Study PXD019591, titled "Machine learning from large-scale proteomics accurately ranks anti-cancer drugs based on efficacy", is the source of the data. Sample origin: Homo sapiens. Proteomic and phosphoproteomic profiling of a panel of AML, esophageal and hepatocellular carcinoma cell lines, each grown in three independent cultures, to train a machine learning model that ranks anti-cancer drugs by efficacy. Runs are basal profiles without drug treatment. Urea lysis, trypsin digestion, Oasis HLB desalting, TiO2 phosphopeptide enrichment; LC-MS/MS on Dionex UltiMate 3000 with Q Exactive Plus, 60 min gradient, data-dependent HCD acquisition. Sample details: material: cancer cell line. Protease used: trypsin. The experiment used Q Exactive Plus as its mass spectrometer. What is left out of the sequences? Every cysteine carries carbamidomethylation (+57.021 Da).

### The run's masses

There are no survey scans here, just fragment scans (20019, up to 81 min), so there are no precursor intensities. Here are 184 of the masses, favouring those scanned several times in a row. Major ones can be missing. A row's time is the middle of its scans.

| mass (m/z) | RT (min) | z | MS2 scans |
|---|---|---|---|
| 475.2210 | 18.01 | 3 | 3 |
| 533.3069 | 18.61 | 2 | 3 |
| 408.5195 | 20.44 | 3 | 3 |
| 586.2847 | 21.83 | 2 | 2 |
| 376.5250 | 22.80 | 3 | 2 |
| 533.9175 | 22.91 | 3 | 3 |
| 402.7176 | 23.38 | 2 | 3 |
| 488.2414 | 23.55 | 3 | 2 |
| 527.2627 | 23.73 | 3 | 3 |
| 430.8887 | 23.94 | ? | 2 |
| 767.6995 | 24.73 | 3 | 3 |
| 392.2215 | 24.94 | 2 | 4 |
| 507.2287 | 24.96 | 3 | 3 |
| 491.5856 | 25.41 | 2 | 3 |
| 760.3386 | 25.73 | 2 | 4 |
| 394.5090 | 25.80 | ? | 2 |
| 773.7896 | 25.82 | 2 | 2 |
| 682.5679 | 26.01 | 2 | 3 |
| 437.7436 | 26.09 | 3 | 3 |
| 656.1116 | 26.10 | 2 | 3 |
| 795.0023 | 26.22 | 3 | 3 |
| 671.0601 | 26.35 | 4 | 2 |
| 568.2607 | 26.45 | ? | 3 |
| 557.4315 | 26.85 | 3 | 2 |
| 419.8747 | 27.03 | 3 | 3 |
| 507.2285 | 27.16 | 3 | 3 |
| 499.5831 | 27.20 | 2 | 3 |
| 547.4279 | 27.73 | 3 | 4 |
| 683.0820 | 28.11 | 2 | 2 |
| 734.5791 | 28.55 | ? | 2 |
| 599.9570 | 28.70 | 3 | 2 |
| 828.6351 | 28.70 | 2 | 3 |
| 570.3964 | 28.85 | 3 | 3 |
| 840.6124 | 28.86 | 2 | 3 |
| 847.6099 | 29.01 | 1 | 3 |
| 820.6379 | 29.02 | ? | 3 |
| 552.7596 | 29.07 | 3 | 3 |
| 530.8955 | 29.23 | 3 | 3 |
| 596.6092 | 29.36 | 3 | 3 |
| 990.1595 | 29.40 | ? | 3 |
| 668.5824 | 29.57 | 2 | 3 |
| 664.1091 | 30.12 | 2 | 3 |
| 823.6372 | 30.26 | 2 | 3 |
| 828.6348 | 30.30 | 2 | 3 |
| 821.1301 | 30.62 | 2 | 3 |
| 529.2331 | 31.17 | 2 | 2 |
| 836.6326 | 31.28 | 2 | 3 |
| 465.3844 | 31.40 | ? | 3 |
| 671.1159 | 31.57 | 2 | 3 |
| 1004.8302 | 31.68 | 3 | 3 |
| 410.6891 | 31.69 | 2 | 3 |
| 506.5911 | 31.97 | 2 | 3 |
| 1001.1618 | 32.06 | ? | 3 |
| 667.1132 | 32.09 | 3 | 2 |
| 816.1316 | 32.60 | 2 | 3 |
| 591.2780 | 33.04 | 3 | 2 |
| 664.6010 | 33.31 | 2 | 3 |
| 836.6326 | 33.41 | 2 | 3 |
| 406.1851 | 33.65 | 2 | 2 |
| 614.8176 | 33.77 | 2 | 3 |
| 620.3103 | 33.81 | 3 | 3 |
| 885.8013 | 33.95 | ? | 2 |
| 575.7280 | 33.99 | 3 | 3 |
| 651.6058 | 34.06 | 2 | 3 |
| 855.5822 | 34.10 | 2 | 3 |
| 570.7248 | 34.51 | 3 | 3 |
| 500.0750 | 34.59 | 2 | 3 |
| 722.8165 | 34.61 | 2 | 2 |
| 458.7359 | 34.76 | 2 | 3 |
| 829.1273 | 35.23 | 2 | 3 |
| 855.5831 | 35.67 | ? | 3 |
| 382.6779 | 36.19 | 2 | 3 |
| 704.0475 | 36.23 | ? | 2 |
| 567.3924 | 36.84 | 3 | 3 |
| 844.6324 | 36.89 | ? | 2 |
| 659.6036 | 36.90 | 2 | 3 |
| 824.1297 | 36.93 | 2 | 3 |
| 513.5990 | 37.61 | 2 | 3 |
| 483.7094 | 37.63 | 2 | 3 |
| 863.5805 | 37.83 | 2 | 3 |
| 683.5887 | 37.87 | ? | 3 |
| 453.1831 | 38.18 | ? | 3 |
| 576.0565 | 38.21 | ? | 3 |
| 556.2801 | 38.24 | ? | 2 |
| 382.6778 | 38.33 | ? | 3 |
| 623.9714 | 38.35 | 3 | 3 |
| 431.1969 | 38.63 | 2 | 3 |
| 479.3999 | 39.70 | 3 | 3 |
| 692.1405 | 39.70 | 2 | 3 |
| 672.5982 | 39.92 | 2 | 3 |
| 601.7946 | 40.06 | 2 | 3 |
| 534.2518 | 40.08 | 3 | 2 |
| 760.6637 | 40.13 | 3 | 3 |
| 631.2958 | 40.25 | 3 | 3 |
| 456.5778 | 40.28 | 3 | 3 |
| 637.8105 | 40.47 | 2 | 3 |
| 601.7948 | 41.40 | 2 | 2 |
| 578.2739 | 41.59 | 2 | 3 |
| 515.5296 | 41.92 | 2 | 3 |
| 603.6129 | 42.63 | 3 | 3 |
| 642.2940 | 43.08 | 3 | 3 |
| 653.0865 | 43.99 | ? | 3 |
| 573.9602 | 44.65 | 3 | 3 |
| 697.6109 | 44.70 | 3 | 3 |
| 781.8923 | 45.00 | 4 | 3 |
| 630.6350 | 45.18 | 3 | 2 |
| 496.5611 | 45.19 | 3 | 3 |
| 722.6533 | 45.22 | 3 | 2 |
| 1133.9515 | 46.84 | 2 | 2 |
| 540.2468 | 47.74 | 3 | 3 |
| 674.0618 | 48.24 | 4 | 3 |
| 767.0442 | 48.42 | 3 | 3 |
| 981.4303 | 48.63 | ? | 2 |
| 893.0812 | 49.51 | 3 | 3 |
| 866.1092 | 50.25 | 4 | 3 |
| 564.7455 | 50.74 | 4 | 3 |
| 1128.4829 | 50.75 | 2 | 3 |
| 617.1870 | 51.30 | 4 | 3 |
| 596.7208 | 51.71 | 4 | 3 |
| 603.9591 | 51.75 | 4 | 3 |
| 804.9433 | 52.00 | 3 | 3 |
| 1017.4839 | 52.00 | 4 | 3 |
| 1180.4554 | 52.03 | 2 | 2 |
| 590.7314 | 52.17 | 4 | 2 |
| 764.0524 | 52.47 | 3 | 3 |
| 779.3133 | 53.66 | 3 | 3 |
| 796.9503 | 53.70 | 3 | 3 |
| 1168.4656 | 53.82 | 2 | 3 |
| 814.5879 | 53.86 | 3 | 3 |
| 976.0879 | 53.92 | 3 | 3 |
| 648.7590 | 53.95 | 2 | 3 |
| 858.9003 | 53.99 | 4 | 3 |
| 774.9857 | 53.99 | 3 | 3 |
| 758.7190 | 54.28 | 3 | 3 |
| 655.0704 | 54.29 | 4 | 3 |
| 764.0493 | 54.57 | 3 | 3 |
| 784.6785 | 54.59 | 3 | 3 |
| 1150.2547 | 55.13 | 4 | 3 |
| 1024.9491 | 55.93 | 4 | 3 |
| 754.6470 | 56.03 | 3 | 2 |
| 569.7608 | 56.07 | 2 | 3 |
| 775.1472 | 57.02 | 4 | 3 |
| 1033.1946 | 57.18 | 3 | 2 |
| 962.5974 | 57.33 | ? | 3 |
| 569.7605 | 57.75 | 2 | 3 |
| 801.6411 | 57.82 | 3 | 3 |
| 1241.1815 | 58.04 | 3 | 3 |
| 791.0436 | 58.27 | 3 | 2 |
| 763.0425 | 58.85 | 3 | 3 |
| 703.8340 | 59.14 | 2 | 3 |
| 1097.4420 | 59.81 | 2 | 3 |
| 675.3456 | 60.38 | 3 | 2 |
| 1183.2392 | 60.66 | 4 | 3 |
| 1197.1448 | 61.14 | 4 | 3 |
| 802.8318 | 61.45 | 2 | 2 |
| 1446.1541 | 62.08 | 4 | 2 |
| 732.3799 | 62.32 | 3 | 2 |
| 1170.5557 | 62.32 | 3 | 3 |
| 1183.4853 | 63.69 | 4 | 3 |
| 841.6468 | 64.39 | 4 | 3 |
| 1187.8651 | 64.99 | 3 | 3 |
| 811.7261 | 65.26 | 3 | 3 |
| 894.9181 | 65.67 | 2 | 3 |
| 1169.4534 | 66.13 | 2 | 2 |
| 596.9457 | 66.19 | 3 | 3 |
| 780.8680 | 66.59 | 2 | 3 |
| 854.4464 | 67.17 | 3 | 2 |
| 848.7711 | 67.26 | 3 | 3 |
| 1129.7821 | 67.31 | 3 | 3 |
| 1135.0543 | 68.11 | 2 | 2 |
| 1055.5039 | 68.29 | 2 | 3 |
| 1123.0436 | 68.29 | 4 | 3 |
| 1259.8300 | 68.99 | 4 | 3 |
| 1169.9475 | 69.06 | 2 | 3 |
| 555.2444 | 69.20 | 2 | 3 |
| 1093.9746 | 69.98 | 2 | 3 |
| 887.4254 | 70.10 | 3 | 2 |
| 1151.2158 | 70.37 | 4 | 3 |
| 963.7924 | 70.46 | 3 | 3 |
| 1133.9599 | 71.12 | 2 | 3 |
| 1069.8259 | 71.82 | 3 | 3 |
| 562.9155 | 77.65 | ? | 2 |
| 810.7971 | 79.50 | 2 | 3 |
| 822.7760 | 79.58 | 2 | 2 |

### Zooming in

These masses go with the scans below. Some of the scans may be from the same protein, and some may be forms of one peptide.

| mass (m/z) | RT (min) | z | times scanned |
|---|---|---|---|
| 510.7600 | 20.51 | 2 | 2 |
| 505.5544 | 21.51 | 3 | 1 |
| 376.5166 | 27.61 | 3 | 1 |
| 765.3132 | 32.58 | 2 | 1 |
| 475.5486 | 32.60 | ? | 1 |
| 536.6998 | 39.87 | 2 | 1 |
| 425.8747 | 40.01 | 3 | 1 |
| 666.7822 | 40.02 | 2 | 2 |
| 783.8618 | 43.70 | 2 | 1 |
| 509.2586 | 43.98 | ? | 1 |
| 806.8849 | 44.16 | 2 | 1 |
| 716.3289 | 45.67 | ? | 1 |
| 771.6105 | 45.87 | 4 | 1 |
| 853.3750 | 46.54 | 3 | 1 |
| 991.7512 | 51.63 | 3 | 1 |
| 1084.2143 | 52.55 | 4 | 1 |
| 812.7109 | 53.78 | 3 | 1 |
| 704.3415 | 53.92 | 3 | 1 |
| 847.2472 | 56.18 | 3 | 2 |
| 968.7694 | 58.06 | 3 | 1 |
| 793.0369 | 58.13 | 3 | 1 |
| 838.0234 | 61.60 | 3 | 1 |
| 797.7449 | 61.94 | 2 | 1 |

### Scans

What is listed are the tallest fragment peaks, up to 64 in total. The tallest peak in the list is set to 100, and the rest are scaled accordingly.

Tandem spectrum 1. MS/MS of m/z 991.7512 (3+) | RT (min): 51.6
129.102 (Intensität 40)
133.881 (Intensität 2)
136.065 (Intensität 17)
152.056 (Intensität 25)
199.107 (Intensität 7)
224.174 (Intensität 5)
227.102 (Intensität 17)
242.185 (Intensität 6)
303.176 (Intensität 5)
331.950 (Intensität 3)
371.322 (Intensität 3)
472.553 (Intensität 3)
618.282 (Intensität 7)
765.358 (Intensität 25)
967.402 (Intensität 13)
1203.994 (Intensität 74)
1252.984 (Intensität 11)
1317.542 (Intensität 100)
What each peak is: no ion series assigned
Assignment: no reliable match

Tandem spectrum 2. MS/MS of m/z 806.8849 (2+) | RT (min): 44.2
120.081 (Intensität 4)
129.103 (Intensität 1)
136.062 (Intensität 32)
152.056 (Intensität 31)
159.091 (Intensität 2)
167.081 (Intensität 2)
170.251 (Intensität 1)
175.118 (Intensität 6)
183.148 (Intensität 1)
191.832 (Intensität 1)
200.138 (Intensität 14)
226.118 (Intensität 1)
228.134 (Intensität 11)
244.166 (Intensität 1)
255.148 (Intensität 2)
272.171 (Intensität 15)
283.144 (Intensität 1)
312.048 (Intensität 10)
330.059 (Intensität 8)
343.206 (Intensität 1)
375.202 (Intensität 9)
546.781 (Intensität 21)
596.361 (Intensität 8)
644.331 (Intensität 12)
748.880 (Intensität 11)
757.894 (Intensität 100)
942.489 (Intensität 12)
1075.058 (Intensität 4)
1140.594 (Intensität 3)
What each peak is: 757.894 [prec-H3PO4^2+] | 272.171 [y2] | 200.138 [a2] | 644.331 [y12-H3PO4^2+] | 228.134 [b2] | 375.202 [b3] | 596.361 [y5] | 175.118 [y1] | 120.081 [imm F] | 1140.594 [y11-H3PO4] | 226.118 [GPA internal]
Assignment: NIFYSGPAS(ph)PARPR (confidence 0.70); alternatively NIFYS(ph)GPASPARPR (confidence 0.10); alternatively other (confidence 0.20)
These differ only in where the modification sits.
From: ATPase family AAA domain-containing protein 2 (ATAD2, Q6PL18), if the peptide is right

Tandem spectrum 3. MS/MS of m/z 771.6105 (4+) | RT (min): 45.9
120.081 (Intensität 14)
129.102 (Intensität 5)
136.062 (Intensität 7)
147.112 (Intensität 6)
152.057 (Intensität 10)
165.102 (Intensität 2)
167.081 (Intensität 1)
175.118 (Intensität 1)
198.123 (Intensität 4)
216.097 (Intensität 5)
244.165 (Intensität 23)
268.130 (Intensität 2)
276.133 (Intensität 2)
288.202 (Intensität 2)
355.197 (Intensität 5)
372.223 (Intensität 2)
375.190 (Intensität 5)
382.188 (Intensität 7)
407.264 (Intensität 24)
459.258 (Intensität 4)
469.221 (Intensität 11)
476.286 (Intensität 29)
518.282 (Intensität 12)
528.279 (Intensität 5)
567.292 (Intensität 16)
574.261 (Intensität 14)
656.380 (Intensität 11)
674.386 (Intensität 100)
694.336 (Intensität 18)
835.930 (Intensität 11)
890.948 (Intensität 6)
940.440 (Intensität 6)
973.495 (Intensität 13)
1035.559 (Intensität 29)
What each peak is: 1035.559 [y9] | 244.165 [y2] | 694.336 [b6] | 120.081 [imm F] | 973.495 [y17-H3PO4^2+] | 518.282 [y9^2+] | 835.930 [y15-H3PO4^2+] | 469.221 [b4] | 382.188 [b3] | 940.440 [y16-NH3^2+] | 147.112 [y1] | 355.197 [y3-NH3] | 129.102 [y1-H2O] | 372.223 [y3]
Assignment: MIHSPQMSQFQSLTHQS(ph)PPQQNVQPK (confidence 0.60); alternatively MIHSPQMSQFQS(ph)LTHQSPPQQNVQPK (confidence 0.20); alternatively MIHSPQMSQFQSLT(ph)HQSPPQQNVQPK (confidence 0.10)
These differ only in where the modification sits.
From: Bromodomain-containing protein 4 (BRD4, O60885)

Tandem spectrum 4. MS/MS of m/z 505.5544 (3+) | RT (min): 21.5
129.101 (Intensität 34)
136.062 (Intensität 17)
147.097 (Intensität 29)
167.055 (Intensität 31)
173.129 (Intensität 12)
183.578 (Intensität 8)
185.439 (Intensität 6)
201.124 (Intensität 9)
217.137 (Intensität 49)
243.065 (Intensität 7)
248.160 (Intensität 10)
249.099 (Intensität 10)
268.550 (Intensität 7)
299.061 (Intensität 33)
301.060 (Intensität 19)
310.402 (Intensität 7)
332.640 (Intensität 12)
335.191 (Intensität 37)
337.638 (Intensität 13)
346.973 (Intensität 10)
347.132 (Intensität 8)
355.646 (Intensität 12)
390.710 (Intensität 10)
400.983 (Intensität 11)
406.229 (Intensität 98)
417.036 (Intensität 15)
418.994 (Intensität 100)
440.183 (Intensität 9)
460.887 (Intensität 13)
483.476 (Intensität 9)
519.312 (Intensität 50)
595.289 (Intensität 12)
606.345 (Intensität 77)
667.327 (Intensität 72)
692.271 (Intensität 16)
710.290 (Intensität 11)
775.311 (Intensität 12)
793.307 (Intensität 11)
What each peak is: 406.229 [y4] | 606.345 [y6] | 519.312 [y5] | 335.191 [y3] | 129.101 [y1-H2O] | 355.646 [b8-H3PO4^2+] | 710.290 [b8-H3PO4] | 248.160 [y2]
Assignment: SSQHGGS(ph)STSLASTK (confidence 0.45); alternatively SSQHGGSS(ph)TSLASTK (confidence 0.20); alternatively S(ph)SQHGGSSTSLASTK (confidence 0.20); alternatively SS(ph)QHGGSSTSLASTK (confidence 0.15)
These differ only in where the modification sits.
From: Serine/threonine-protein kinase DCLK1 (DCLK1, O15075)

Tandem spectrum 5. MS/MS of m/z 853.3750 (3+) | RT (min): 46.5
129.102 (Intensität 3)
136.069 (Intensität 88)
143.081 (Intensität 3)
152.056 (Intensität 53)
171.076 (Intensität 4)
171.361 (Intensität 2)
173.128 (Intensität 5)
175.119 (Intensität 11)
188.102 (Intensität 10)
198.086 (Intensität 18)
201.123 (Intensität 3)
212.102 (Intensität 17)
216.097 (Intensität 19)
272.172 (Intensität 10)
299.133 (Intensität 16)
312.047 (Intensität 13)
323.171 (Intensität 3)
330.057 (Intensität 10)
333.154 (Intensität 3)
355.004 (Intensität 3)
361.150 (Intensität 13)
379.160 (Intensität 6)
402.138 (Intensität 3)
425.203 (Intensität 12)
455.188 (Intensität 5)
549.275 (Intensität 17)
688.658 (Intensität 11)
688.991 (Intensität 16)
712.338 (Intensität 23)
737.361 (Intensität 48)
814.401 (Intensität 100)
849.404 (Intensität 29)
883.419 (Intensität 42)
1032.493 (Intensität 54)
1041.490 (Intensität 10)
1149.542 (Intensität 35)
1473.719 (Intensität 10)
What each peak is: 814.401 [y17^2+] | 737.361 [y15^2+] | 1149.542 [y11] | 849.404 [y7] | 712.338 [y6] | 216.097 [b2] | 198.086 [b2-H2O] | 212.102 [PN internal] | 549.275 [y5] | 299.133 [PNS internal] | 361.150 [b3-H2O] | 425.203 [y7^2+] | 175.119 [y1] | 1041.490 [y22-H3PO4^2+] | 188.102 [a2] | 1473.719 [y15] | 379.160 [b3]
Assignment: NTYPNSSS(ph)PGPGGLGGSVHYATMAR (confidence 0.55); alternatively NTYPNS(ph)SSPGPGGLGGSVHYATMAR (confidence 0.15); alternatively NTYPNSS(ph)SPGPGGLGGSVHYATMAR (confidence 0.15)
These differ only in where the modification sits.
From: Dedicator of cytokinesis protein 7 (DOCK7, Q96N67)

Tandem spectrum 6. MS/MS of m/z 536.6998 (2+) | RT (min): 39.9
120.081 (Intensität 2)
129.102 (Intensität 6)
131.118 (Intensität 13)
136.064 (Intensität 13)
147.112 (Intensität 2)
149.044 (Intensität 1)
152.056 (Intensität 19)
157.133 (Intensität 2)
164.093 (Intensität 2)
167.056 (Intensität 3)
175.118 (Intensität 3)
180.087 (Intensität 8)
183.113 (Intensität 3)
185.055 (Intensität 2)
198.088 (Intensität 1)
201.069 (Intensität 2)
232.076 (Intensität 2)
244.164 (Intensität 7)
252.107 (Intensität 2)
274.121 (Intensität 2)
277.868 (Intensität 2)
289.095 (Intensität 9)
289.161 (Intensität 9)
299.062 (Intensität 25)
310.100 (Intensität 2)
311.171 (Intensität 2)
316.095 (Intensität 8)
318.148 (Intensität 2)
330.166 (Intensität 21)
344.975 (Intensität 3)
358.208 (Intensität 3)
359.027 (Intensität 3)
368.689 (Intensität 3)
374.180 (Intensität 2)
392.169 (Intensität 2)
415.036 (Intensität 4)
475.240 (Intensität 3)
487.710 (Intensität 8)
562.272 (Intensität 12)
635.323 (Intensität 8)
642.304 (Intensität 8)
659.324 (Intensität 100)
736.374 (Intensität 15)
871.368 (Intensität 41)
What each peak is: 659.324 [y5] | 330.166 [y5^2+] | 562.272 [y4] | 289.161 [y2] | 316.095 [b3-H3PO4] | 487.710 [prec-H3PO4^2+] | 642.304 [y5-NH3] | 175.118 [y1] | 475.240 [y3] | 201.069 [b2-H3PO4]
Assignment: MS(ph)DPSWNR (confidence 0.99)
From: GTPase-activating protein and VPS9 domain-containing protein 1 (GAPVD1, Q14C86)

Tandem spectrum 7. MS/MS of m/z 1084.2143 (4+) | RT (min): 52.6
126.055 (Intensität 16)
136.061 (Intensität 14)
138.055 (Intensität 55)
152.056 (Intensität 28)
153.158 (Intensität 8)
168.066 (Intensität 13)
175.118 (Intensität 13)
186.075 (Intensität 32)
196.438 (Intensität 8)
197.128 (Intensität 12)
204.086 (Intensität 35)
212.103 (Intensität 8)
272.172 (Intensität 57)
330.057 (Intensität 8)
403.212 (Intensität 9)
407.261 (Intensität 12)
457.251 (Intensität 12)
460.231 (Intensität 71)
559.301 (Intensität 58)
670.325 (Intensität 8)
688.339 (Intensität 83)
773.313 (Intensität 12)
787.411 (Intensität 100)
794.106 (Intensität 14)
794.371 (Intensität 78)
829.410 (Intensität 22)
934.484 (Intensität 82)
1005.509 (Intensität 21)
What each peak is: no ion series assigned
Assignment: no peptide assigned

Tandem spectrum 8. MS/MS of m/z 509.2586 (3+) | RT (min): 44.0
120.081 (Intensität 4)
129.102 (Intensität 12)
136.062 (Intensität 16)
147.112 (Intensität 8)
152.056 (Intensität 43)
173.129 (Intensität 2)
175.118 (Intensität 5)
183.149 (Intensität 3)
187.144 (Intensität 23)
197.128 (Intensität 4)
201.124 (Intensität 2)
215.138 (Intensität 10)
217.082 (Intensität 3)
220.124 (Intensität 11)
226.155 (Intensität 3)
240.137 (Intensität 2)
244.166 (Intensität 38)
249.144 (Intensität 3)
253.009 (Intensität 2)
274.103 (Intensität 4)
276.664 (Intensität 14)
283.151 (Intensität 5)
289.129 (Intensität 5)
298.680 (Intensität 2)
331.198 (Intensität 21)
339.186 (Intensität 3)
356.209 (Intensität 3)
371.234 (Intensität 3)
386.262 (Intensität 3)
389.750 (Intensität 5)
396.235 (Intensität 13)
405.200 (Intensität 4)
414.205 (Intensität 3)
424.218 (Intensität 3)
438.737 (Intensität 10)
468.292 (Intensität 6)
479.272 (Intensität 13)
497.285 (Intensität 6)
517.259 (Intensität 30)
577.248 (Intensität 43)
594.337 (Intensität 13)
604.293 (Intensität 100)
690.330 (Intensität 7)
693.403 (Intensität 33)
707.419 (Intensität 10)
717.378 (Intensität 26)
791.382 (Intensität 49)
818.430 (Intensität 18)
What each peak is: 604.293 [y6] | 791.382 [b7-H2O] | 577.248 [b5-H2O] | 244.166 [y2] | 517.259 [y5] | 717.378 [y7] | 187.144 [LT-CO internal] | 331.198 [y3] | 818.430 [y8] | 396.235 [b4-H3PO4] | 129.102 [y1-H2O] | 215.138 [LT internal] | 147.112 [y1] | 690.330 [b13^2+] | 497.285 [b5-H3PO4] | 283.151 [b3-H3PO4] | 289.129 [b5-H2O^2+] | 274.103 [SGE internal] | 405.200 [b7^2+] | 197.128 [LT-H2O internal] | 356.209 [b7-H3PO4^2+] | 217.082 [ES internal] | 249.144 [b5-H3PO4^2+] | 226.155 [y2-H2O] | 201.124 [IS internal] | 173.129 [IS-CO internal]
Assignment: RGS(ph)LTLTISGESPK (confidence 0.98)
From: Protein FAM83H (FAM83H, Q6ZRV2)

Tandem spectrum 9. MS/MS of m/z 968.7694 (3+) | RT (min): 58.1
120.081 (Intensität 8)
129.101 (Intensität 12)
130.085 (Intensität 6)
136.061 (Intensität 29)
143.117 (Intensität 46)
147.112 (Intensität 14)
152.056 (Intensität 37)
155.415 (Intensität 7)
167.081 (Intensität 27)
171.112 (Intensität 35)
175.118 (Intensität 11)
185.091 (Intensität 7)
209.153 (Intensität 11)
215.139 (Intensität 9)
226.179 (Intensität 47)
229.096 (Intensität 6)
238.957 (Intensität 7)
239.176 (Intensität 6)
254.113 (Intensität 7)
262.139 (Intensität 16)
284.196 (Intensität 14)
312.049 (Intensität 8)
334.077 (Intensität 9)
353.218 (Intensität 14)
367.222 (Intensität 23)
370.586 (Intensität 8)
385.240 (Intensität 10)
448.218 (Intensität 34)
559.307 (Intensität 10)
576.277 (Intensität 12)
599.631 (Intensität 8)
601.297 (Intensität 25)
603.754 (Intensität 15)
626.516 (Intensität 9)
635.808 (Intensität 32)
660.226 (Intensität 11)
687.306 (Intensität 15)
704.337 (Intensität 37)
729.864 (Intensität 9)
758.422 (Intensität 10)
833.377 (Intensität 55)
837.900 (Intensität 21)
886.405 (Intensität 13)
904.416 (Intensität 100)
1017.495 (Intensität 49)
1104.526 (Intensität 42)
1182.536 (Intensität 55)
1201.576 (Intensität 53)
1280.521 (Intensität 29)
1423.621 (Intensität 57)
What each peak is: 904.416 [y7] | 1423.621 [b13] | 833.377 [y6] | 1201.576 [y10] | 1017.495 [y8] | 143.117 [a2] | 1104.526 [y9] | 704.337 [y5] | 171.112 [b2] | 448.218 [y3] | 635.808 [y11-H3PO4^2+] | 167.081 [PS-H2O internal] | 601.297 [y10^2+] | 262.139 [y2] | 687.306 [y5-NH3] | 147.112 [y1] | 284.196 [b3] | 886.405 [y7-H2O] | 576.277 [y4] | 129.101 [y1-H2O] | 385.240 [b4] | 215.139 [LT internal] | 185.091 [PS internal] | 130.085 [y1-NH3]
Assignment: GILTVAEHDDQEDIS(ph)PSLAEQQWDK (confidence 0.98)
From: Glycerol-3-phosphate acyltransferase 1, mitochondrial (GPAM, Q9HCL2)

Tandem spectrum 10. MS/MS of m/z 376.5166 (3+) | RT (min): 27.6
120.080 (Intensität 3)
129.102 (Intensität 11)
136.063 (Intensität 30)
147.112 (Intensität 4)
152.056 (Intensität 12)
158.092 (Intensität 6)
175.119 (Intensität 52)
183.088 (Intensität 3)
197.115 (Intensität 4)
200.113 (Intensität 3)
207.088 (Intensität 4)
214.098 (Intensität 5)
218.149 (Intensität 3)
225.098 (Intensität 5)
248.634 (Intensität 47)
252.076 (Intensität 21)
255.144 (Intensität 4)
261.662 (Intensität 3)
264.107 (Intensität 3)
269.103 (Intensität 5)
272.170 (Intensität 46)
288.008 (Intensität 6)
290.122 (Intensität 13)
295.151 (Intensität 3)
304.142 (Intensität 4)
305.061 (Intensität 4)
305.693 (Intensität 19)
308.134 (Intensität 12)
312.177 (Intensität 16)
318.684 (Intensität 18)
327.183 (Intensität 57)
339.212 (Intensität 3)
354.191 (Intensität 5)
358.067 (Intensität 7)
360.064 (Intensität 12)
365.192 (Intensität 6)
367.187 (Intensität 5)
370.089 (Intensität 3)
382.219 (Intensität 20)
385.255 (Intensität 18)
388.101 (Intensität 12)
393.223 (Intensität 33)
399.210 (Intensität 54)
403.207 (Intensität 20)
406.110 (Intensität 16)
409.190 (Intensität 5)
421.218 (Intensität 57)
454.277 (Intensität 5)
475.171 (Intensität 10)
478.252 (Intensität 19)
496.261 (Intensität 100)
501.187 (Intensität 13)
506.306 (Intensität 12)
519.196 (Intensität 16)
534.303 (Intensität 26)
What each peak is: 496.261 [y4] | 421.218 [b4-H3PO4] | 399.210 [y3] | 175.119 [y1] | 248.634 [y4^2+] | 534.303 [b5-H3PO4] | 478.252 [y4-H2O] | 312.177 [y2] | 406.110 [b3] | 519.196 [b4] | 501.187 [b4-H2O] | 388.101 [b3-H2O] | 308.134 [b3-H3PO4] | 158.092 [y1-NH3] | 225.098 [SH internal] | 305.061 [b2] | 207.088 [b2-H3PO4] | 295.151 [y2-NH3]
Assignment: S(ph)HTLLPSHR (confidence 0.75); alternatively SHT(ph)LLPSHR (confidence 0.20)
These differ only in where the modification sits.
From: Apoptotic chromatin condensation inducer in the nucleus (ACIN1, Q9UKV3)

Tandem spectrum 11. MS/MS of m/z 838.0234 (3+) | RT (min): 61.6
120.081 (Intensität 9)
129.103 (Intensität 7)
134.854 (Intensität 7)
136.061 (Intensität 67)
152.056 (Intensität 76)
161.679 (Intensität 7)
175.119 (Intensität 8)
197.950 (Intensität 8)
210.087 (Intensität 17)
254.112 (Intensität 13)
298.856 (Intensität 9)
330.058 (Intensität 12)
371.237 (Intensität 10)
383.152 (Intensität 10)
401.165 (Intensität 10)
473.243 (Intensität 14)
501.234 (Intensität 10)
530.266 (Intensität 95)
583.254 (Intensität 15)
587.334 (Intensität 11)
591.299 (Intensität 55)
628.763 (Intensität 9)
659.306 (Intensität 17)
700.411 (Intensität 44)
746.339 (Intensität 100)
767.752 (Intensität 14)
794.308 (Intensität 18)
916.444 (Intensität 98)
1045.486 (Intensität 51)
What each peak is: 746.339 [y7] | 916.444 [y9] | 530.266 [y5] | 1045.486 [y10] | 700.411 [b6-H3PO4] | 659.306 [y6] | 473.243 [y4] | 371.237 [b3] | 120.081 [imm F] | 628.763 [b10-H3PO4^2+] | 175.119 [y1]
Assignment: TLRFS(ph)LCS(ph)DNLEGISEGPSNR (confidence 0.85); alternatively T(ph)LRFSLCS(ph)DNLEGISEGPSNR (confidence 0.10)
These differ only in where the modification sits.
From: GTPase-activating protein and VPS9 domain-containing protein 1 (GAPVD1, Q14C86)

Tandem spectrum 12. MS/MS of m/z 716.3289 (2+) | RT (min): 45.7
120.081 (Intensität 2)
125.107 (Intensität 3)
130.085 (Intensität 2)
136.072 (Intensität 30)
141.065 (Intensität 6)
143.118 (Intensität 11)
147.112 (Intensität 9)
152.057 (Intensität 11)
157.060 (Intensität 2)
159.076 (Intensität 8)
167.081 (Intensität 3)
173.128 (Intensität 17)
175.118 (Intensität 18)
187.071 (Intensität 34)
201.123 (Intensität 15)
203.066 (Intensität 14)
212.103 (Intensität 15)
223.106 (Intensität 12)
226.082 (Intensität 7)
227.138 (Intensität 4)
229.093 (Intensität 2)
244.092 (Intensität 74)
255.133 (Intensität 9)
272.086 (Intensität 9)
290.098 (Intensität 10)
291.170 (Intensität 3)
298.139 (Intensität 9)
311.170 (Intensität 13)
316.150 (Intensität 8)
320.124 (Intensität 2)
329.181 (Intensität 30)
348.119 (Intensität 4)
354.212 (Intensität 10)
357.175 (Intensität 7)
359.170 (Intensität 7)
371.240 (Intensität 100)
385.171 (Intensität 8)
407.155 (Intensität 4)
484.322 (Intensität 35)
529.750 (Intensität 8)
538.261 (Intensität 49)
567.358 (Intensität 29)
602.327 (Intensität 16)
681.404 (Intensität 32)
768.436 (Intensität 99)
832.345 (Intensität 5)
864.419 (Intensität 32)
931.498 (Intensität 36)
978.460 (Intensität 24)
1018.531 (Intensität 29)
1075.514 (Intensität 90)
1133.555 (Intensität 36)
What each peak is: 371.240 [y3] | 768.436 [y7-H3PO4] | 931.498 [y8-H3PO4] | 1133.555 [y10-H3PO4] | 484.322 [y4] | 681.404 [y6-H3PO4] | 567.358 [y5-H3PO4] | 1018.531 [y9-H3PO4] | 175.118 [y1] | 173.128 [a2] | 201.123 [b2] | 203.066 [SD internal] | 290.098 [SDS internal] | 354.212 [y3-NH3] | 272.086 [SDS-H2O internal] | 298.139 [b3-H2O] | 316.150 [b3] | 385.171 [b4-H2O]
Assignment: LSDSYSNT(ph)LPVR (confidence 0.95)
From: BAR/IMD domain-containing adapter protein 2 (BAIAP2, Q9UQB8)

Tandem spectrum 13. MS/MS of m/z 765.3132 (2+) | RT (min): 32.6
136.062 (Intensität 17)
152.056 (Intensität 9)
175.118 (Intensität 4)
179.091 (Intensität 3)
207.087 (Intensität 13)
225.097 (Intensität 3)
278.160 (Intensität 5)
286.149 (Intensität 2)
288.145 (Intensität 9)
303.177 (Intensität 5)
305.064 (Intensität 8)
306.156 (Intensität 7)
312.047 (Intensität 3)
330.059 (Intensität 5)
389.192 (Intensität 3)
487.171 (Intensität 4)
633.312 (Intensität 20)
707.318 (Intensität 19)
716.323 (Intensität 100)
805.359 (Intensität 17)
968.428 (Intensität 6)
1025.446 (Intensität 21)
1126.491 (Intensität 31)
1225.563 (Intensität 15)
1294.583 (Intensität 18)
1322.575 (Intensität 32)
What each peak is: 716.323 [prec-H3PO4^2+] | 1126.491 [y11] | 1025.446 [y10] | 633.312 [y6] | 1294.583 [y13-H3PO4] | 805.359 [y8] | 1225.563 [y12] | 207.087 [b2-H3PO4] | 305.064 [b2] | 306.156 [b3-H3PO4] | 968.428 [y9] | 303.177 [y3] | 175.118 [y1] | 487.171 [b4-H2O] | 286.149 [y3-NH3]
Assignment: HS(ph)VTGYGDCAVGAR (confidence 0.99)
From: LIM domain-containing protein ajuba (AJUBA, Q96IF1)

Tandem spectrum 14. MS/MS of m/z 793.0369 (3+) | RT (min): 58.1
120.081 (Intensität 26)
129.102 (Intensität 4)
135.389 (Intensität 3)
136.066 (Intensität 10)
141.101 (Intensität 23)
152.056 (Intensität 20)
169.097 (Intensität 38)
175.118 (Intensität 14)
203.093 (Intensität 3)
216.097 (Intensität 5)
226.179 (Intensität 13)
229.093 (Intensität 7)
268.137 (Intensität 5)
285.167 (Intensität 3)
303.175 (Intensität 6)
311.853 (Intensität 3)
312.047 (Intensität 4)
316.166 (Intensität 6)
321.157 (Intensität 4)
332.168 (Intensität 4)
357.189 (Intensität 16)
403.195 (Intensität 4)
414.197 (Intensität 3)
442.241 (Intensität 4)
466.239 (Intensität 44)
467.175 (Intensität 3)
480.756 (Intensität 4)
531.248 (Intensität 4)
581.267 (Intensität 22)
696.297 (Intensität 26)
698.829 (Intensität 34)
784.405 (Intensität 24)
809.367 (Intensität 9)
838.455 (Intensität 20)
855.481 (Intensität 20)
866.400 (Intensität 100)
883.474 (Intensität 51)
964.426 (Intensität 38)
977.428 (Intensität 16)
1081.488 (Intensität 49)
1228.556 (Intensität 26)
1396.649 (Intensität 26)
What each peak is: 866.400 [y8] | 883.474 [b8-H3PO4] | 1081.488 [y10] | 466.239 [y4] | 964.426 [b8-NH3] | 169.097 [PA internal] | 698.829 [y13^2+] | 120.081 [imm F] | 696.297 [y6] | 1228.556 [y11] | 1396.649 [y13] | 784.405 [b7-H3PO4] | 141.101 [PA-CO internal] | 581.267 [y5] | 357.189 [b6-H3PO4^2+] | 977.428 [y9-NH3] | 175.118 [y1] | 809.367 [y7] | 316.166 [PAF internal] | 303.175 [y3] | 216.097 [SQ internal] | 268.137 [b2-NH3] | 531.248 [b9-NH3^2+] | 403.195 [PAFS internal] | 442.241 [b8-H3PO4^2+] | 414.197 [QGLD internal] | 285.167 [b2]
Assignment: QRPYS(ph)VAVPAFSQGLDDYGAR (confidence 0.99)
From: BAR/IMD domain-containing adapter protein 2 (BAIAP2, Q9UQB8)

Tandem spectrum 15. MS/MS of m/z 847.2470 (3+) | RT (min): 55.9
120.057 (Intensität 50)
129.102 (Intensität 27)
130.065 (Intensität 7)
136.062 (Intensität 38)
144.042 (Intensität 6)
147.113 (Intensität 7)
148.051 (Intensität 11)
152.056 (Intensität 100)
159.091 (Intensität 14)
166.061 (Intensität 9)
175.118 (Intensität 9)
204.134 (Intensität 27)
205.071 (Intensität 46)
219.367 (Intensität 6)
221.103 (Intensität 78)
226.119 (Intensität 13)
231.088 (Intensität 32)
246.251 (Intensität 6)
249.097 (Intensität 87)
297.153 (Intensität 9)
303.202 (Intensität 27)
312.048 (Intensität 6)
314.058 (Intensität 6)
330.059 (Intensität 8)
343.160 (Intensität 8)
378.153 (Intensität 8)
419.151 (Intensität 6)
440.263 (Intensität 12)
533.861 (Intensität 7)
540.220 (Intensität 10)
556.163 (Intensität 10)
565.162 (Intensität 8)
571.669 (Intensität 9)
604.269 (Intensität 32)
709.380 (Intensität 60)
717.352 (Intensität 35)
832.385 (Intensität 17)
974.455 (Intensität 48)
What each peak is: no ion series assigned
Assignment: none found

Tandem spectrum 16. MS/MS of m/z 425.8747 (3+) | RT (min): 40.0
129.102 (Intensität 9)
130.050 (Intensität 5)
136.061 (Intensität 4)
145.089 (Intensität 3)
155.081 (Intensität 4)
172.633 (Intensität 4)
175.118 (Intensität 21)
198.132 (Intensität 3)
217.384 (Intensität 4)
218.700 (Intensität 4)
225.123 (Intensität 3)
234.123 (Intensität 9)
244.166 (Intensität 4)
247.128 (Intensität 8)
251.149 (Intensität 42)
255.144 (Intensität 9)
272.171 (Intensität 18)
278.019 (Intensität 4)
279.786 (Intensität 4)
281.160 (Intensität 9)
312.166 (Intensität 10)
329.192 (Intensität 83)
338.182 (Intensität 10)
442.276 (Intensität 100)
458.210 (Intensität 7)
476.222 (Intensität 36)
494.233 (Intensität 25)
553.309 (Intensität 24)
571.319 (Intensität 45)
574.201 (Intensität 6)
What each peak is: 442.276 [y4] | 329.192 [y3] | 571.319 [y5] | 251.149 [b2] | 494.233 [b5-H3PO4] | 553.309 [y5-H2O] | 175.118 [y1] | 272.171 [y2] | 312.166 [y3-NH3] | 338.182 [b3] | 255.144 [y2-NH3] | 574.201 [b5-H2O] | 155.081 [GP internal]
Assignment: LHSS(ph)SLELGPR (confidence 0.50); alternatively LHSSS(ph)LELGPR (confidence 0.40); alternatively LHS(ph)SSLELGPR (confidence 0.10)
These differ only in where the modification sits.
From: Cerebellar degeneration-related protein 2-like (CDR2L, Q86X02)

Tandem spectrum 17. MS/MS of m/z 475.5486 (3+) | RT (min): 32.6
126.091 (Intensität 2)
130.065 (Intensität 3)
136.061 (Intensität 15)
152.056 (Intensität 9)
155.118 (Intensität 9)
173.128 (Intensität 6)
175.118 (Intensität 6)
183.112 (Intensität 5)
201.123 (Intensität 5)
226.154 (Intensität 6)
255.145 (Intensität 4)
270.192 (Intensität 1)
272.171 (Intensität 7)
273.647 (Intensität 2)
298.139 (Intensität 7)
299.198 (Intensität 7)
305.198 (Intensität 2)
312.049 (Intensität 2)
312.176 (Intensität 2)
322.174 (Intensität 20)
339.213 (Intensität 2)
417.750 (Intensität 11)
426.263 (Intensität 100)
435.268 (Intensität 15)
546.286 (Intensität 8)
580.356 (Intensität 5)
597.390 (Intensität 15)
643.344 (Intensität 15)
What each peak is: 322.174 [y5^2+] | 643.344 [y5] | 546.286 [y4] | 298.139 [b3-H3PO4] | 175.118 [y1] | 183.112 [b2-H3PO4] | 273.647 [y4^2+] | 312.176 [y2]
Assignment: S(ph)LDDLSAPPHHR (confidence 0.80); alternatively SLDDLS(ph)APPHHR (confidence 0.20)
These differ only in where the modification sits.
From: Coiled-coil domain-containing protein 85C (CCDC85C, A6NKD9)

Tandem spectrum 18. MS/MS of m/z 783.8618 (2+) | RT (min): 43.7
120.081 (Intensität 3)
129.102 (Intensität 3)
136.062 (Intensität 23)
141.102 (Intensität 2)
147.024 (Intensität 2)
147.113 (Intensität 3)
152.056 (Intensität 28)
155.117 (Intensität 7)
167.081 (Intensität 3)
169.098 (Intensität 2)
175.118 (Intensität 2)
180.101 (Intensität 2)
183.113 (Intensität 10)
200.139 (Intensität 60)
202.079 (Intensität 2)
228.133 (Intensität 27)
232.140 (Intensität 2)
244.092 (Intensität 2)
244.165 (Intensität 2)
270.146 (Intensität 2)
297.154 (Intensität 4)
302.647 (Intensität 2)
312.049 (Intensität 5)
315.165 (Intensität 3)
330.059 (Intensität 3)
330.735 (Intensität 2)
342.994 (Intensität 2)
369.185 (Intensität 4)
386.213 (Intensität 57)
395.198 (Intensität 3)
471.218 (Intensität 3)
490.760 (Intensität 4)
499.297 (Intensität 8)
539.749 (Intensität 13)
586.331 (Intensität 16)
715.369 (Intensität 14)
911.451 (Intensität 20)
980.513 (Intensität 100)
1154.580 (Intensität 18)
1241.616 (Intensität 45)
What each peak is: 980.513 [y10-H3PO4] | 200.139 [a2] | 386.213 [y4] | 1241.616 [y13-H3PO4] | 228.133 [b2] | 1154.580 [y12-H3PO4] | 586.331 [y6] | 715.369 [y7] | 539.749 [y10^2+] | 499.297 [y5] | 369.185 [y4-NH3] | 490.760 [y10-H3PO4^2+] | 297.154 [b3-H2O] | 471.218 [b5-H2O] | 315.165 [b3] | 232.140 [y2] | 175.118 [y1]
Assignment: NISSSPS(ph)VESLPGGR (confidence 0.99)
From: TBC1 domain family member 5 (TBC1D5, Q92609)

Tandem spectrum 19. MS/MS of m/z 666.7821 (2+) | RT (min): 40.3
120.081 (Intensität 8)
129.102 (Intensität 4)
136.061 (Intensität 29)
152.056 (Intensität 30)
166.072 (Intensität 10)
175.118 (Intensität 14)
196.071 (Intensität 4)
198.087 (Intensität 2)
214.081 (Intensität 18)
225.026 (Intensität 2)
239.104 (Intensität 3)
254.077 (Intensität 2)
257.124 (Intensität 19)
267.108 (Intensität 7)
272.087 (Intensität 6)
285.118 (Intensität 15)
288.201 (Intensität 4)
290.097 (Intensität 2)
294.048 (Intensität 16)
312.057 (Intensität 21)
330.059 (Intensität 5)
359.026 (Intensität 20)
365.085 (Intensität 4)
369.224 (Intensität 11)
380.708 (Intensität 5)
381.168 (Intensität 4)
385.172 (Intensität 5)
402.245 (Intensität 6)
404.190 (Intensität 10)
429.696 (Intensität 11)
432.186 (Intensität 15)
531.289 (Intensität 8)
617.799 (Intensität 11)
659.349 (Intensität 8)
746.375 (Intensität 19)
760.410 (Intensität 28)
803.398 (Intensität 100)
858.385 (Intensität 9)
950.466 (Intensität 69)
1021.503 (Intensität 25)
What each peak is: 803.398 [y7] | 950.466 [y8] | 1021.503 [y9] | 312.057 [b3] | 746.375 [y6] | 214.081 [b3-H3PO4] | 294.048 [b3-H2O] | 432.186 [b5-H3PO4] | 285.118 [b4-H3PO4] | 175.118 [y1] | 617.799 [prec-H3PO4^2+] | 531.289 [y4] | 659.349 [y5] | 120.081 [imm F] | 402.245 [y3] | 365.085 [b4-H2O] | 288.201 [y2] | 225.026 [b2]
Assignment: S(ph)GSAFGSQENLR (confidence 0.90); alternatively SGS(ph)AFGSQENLR (confidence 0.05)
These differ only in where the modification sits.
From: Dedicator of cytokinesis protein 7 (DOCK7, Q96N67)

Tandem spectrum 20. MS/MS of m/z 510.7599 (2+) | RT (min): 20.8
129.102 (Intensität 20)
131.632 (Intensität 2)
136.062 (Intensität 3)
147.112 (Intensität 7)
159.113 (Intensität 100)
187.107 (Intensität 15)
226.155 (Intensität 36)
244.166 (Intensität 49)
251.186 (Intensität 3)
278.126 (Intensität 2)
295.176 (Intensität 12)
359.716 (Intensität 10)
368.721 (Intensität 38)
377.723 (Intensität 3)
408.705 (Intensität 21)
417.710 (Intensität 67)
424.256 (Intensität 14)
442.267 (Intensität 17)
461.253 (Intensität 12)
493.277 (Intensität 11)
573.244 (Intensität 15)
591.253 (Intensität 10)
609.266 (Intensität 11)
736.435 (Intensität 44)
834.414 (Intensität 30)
What each peak is: 159.113 [a2] | 417.710 [y7^2+] | 244.166 [y2] | 736.435 [y7-H3PO4] | 368.721 [y7-H3PO4^2+] | 226.155 [y2-H2O] | 834.414 [y7] | 408.705 [y7-H2O^2+] | 129.102 [y1-H2O] | 442.267 [y4] | 187.107 [b2] | 424.256 [y4-H2O] | 609.266 [y5] | 591.253 [y5-H2O] | 147.112 [y1]
Assignment: SVPKS(ph)PTPK (confidence 0.90); alternatively SVPKSPT(ph)PK (confidence 0.05)
These differ only in where the modification sits.
From: Alpha-parvin (PARVA, Q9NVD7)

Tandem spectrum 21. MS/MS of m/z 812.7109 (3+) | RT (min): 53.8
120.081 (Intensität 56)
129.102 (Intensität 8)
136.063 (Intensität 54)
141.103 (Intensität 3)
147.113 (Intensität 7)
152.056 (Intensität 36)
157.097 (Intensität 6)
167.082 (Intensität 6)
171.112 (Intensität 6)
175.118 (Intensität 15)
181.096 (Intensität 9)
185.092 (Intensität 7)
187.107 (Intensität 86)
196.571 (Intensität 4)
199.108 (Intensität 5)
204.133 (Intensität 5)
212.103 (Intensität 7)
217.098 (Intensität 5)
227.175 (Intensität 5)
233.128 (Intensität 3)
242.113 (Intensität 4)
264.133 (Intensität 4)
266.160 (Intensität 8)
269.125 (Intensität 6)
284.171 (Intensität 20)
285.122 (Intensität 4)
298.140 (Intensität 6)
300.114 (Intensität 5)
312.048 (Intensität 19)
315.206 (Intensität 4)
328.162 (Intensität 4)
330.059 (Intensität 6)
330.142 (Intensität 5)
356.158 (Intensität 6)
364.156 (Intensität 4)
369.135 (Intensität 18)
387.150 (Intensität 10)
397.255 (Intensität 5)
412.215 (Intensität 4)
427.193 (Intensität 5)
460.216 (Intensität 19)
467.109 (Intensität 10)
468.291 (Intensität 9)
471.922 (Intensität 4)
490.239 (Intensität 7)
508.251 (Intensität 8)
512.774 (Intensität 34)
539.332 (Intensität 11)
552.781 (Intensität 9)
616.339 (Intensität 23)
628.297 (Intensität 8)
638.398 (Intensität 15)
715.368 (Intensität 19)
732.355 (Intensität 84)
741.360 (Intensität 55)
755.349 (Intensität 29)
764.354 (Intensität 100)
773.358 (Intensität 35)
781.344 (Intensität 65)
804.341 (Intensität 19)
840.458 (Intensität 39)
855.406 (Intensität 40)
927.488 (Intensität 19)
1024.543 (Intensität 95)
What each peak is: 1024.543 [y10] | 120.081 [imm F] | 855.406 [b10-H3PO4] | 840.458 [y8] | 512.774 [y10^2+] | 284.171 [y2] | 927.488 [y9] | 460.216 [PTFN internal] | 638.398 [y6] | 539.332 [y5] | 387.150 [PSSD internal] | 468.291 [y4] | 266.160 [y2-H2O] | 129.102 [y1-H2O] | 508.251 [b7-H2O] | 212.103 [b3] | 147.113 [y1] | 269.125 [b4] | 356.158 [b5] | 427.193 [b6] | 397.255 [y3] | 328.162 [a5] | 412.215 [y8-NH3^2+] | 242.113 [PGS internal]
Assignment: GGPGSAVS(ph)PYPTFNPSSDVAALHK (confidence 0.70); alternatively GGPGSAVSPYPT(ph)FNPSSDVAALHK (confidence 0.15); alternatively GGPGSAVSPY(ph)PTFNPSSDVAALHK (confidence 0.15)
These differ only in where the modification sits.
From: Annexin A1 (ANXA1, P04083)

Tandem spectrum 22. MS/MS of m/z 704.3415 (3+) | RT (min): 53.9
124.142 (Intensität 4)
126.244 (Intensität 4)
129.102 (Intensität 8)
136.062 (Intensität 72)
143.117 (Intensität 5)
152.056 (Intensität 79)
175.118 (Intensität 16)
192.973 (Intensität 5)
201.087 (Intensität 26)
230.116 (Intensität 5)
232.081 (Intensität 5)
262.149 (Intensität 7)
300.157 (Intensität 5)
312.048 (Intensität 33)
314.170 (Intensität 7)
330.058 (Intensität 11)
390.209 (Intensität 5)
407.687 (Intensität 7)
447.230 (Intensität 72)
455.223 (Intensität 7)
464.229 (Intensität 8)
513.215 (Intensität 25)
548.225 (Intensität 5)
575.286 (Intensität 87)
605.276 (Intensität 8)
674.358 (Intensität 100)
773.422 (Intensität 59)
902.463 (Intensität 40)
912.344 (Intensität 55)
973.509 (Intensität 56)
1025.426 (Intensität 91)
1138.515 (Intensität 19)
What each peak is: 674.358 [y6] | 1025.426 [b8] | 575.286 [y5] | 447.230 [y4] | 773.422 [y7] | 973.509 [y9] | 912.344 [b7] | 902.463 [y8] | 201.087 [AE internal] | 513.215 [b8^2+] | 1138.515 [b9] | 175.118 [y1] | 464.229 [b8-H3PO4^2+] | 605.276 [b10^2+] | 407.687 [b7-H3PO4^2+] | 314.170 [LAE internal] | 262.149 [y2] | 390.209 [y3] | 300.157 [AEV internal]
Assignment: TRTS(ph)QEELLAEVVQGQSR (confidence 0.55); alternatively TRT(ph)SQEELLAEVVQGQSR (confidence 0.25); alternatively T(ph)RTSQEELLAEVVQGQSR (confidence 0.15)
These differ only in where the modification sits.
From: Zinc finger CCCH domain-containing protein 14 (ZC3H14, Q6PJT7)

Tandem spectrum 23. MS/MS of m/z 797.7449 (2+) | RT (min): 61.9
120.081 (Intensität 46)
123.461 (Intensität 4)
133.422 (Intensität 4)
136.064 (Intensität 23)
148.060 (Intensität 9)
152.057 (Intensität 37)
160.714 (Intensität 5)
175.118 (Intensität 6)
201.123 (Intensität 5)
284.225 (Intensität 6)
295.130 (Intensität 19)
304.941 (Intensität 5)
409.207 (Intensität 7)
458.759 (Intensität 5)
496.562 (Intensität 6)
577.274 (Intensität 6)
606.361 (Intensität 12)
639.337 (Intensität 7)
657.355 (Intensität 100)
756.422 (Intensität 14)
What each peak is: no ion series assigned
Assignment: unidentified

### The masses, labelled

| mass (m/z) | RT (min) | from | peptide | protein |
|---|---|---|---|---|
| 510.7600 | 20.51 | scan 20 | SVPKS(ph)PTPK (site uncertain) | PARVA |
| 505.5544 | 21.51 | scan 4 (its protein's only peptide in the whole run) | SSQHGGS(ph)STSLASTK (site uncertain) | DCLK1 (rests on one peptide) |
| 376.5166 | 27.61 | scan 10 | S(ph)HTLLPSHR (site uncertain) | ACIN1 |
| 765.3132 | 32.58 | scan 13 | HS(ph)VTGYGDCAVGAR | AJUBA |
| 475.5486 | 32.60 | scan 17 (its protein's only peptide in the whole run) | S(ph)LDDLSAPPHHR (site uncertain) | CCDC85C (rests on one peptide) |
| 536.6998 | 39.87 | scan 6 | MS(ph)DPSWNR | GAPVD1 |
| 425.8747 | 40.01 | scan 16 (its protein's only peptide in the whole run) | LHSS(ph)SLELGPR (site uncertain) | CDR2L (rests on one peptide) |
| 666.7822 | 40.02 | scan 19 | S(ph)GSAFGSQENLR (site uncertain) | DOCK7 |
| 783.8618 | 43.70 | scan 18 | NISSSPS(ph)VESLPGGR | TBC1D5 |
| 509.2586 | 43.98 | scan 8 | RGS(ph)LTLTISGESPK | FAM83H |
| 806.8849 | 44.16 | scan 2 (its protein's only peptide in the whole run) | NIFYSGPAS(ph)PARPR (uncertain) | ATAD2, if the peptide is right (rests on one peptide) |
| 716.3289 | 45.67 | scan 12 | LSDSYSNT(ph)LPVR | BAIAP2 |
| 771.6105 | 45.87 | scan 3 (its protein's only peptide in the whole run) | MIHSPQMSQFQSLTHQS(ph)PPQQNVQPK (site uncertain) | BRD4 (rests on one peptide) |
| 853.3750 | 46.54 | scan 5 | NTYPNSSS(ph)PGPGGLGGSVHYATMAR (site uncertain) | DOCK7 |
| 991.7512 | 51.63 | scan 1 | unassigned | - |
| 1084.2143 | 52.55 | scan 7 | unassigned | - |
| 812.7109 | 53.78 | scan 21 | GGPGSAVS(ph)PYPTFNPSSDVAALHK (site uncertain) | ANXA1 |
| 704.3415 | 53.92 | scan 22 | TRTS(ph)QEELLAEVVQGQSR (site uncertain) | ZC3H14 |
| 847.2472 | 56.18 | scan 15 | unassigned | - |
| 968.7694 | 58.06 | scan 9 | GILTVAEHDDQEDIS(ph)PSLAEQQWDK | GPAM |
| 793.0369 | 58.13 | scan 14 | QRPYS(ph)VAVPAFSQGLDDYGAR | BAIAP2 |
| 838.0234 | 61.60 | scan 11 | TLRFS(ph)LCS(ph)DNLEGISEGPSNR (site uncertain) | GAPVD1 |
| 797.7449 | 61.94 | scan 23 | unassigned | - |

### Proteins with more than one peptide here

- Scans 5 and 19: 2 peptides of Dedicator of cytokinesis protein 7 (DOCK7, Q96N67). These scans cover residues 857-881 and 1432-1443 of its 2140 residues.
- Scans 6 and 11: 2 peptides of GTPase-activating protein and VPS9 domain-containing protein 1 (GAPVD1, Q14C86). These scans cover residues 562-582 and 913-920 of its 1478 residues.
- Scans 12 and 14: 2 peptides of BAR/IMD domain-containing adapter protein 2 (BAIAP2, Q9UQB8). These scans cover residues 333-344 and 488-508 of its 552 residues.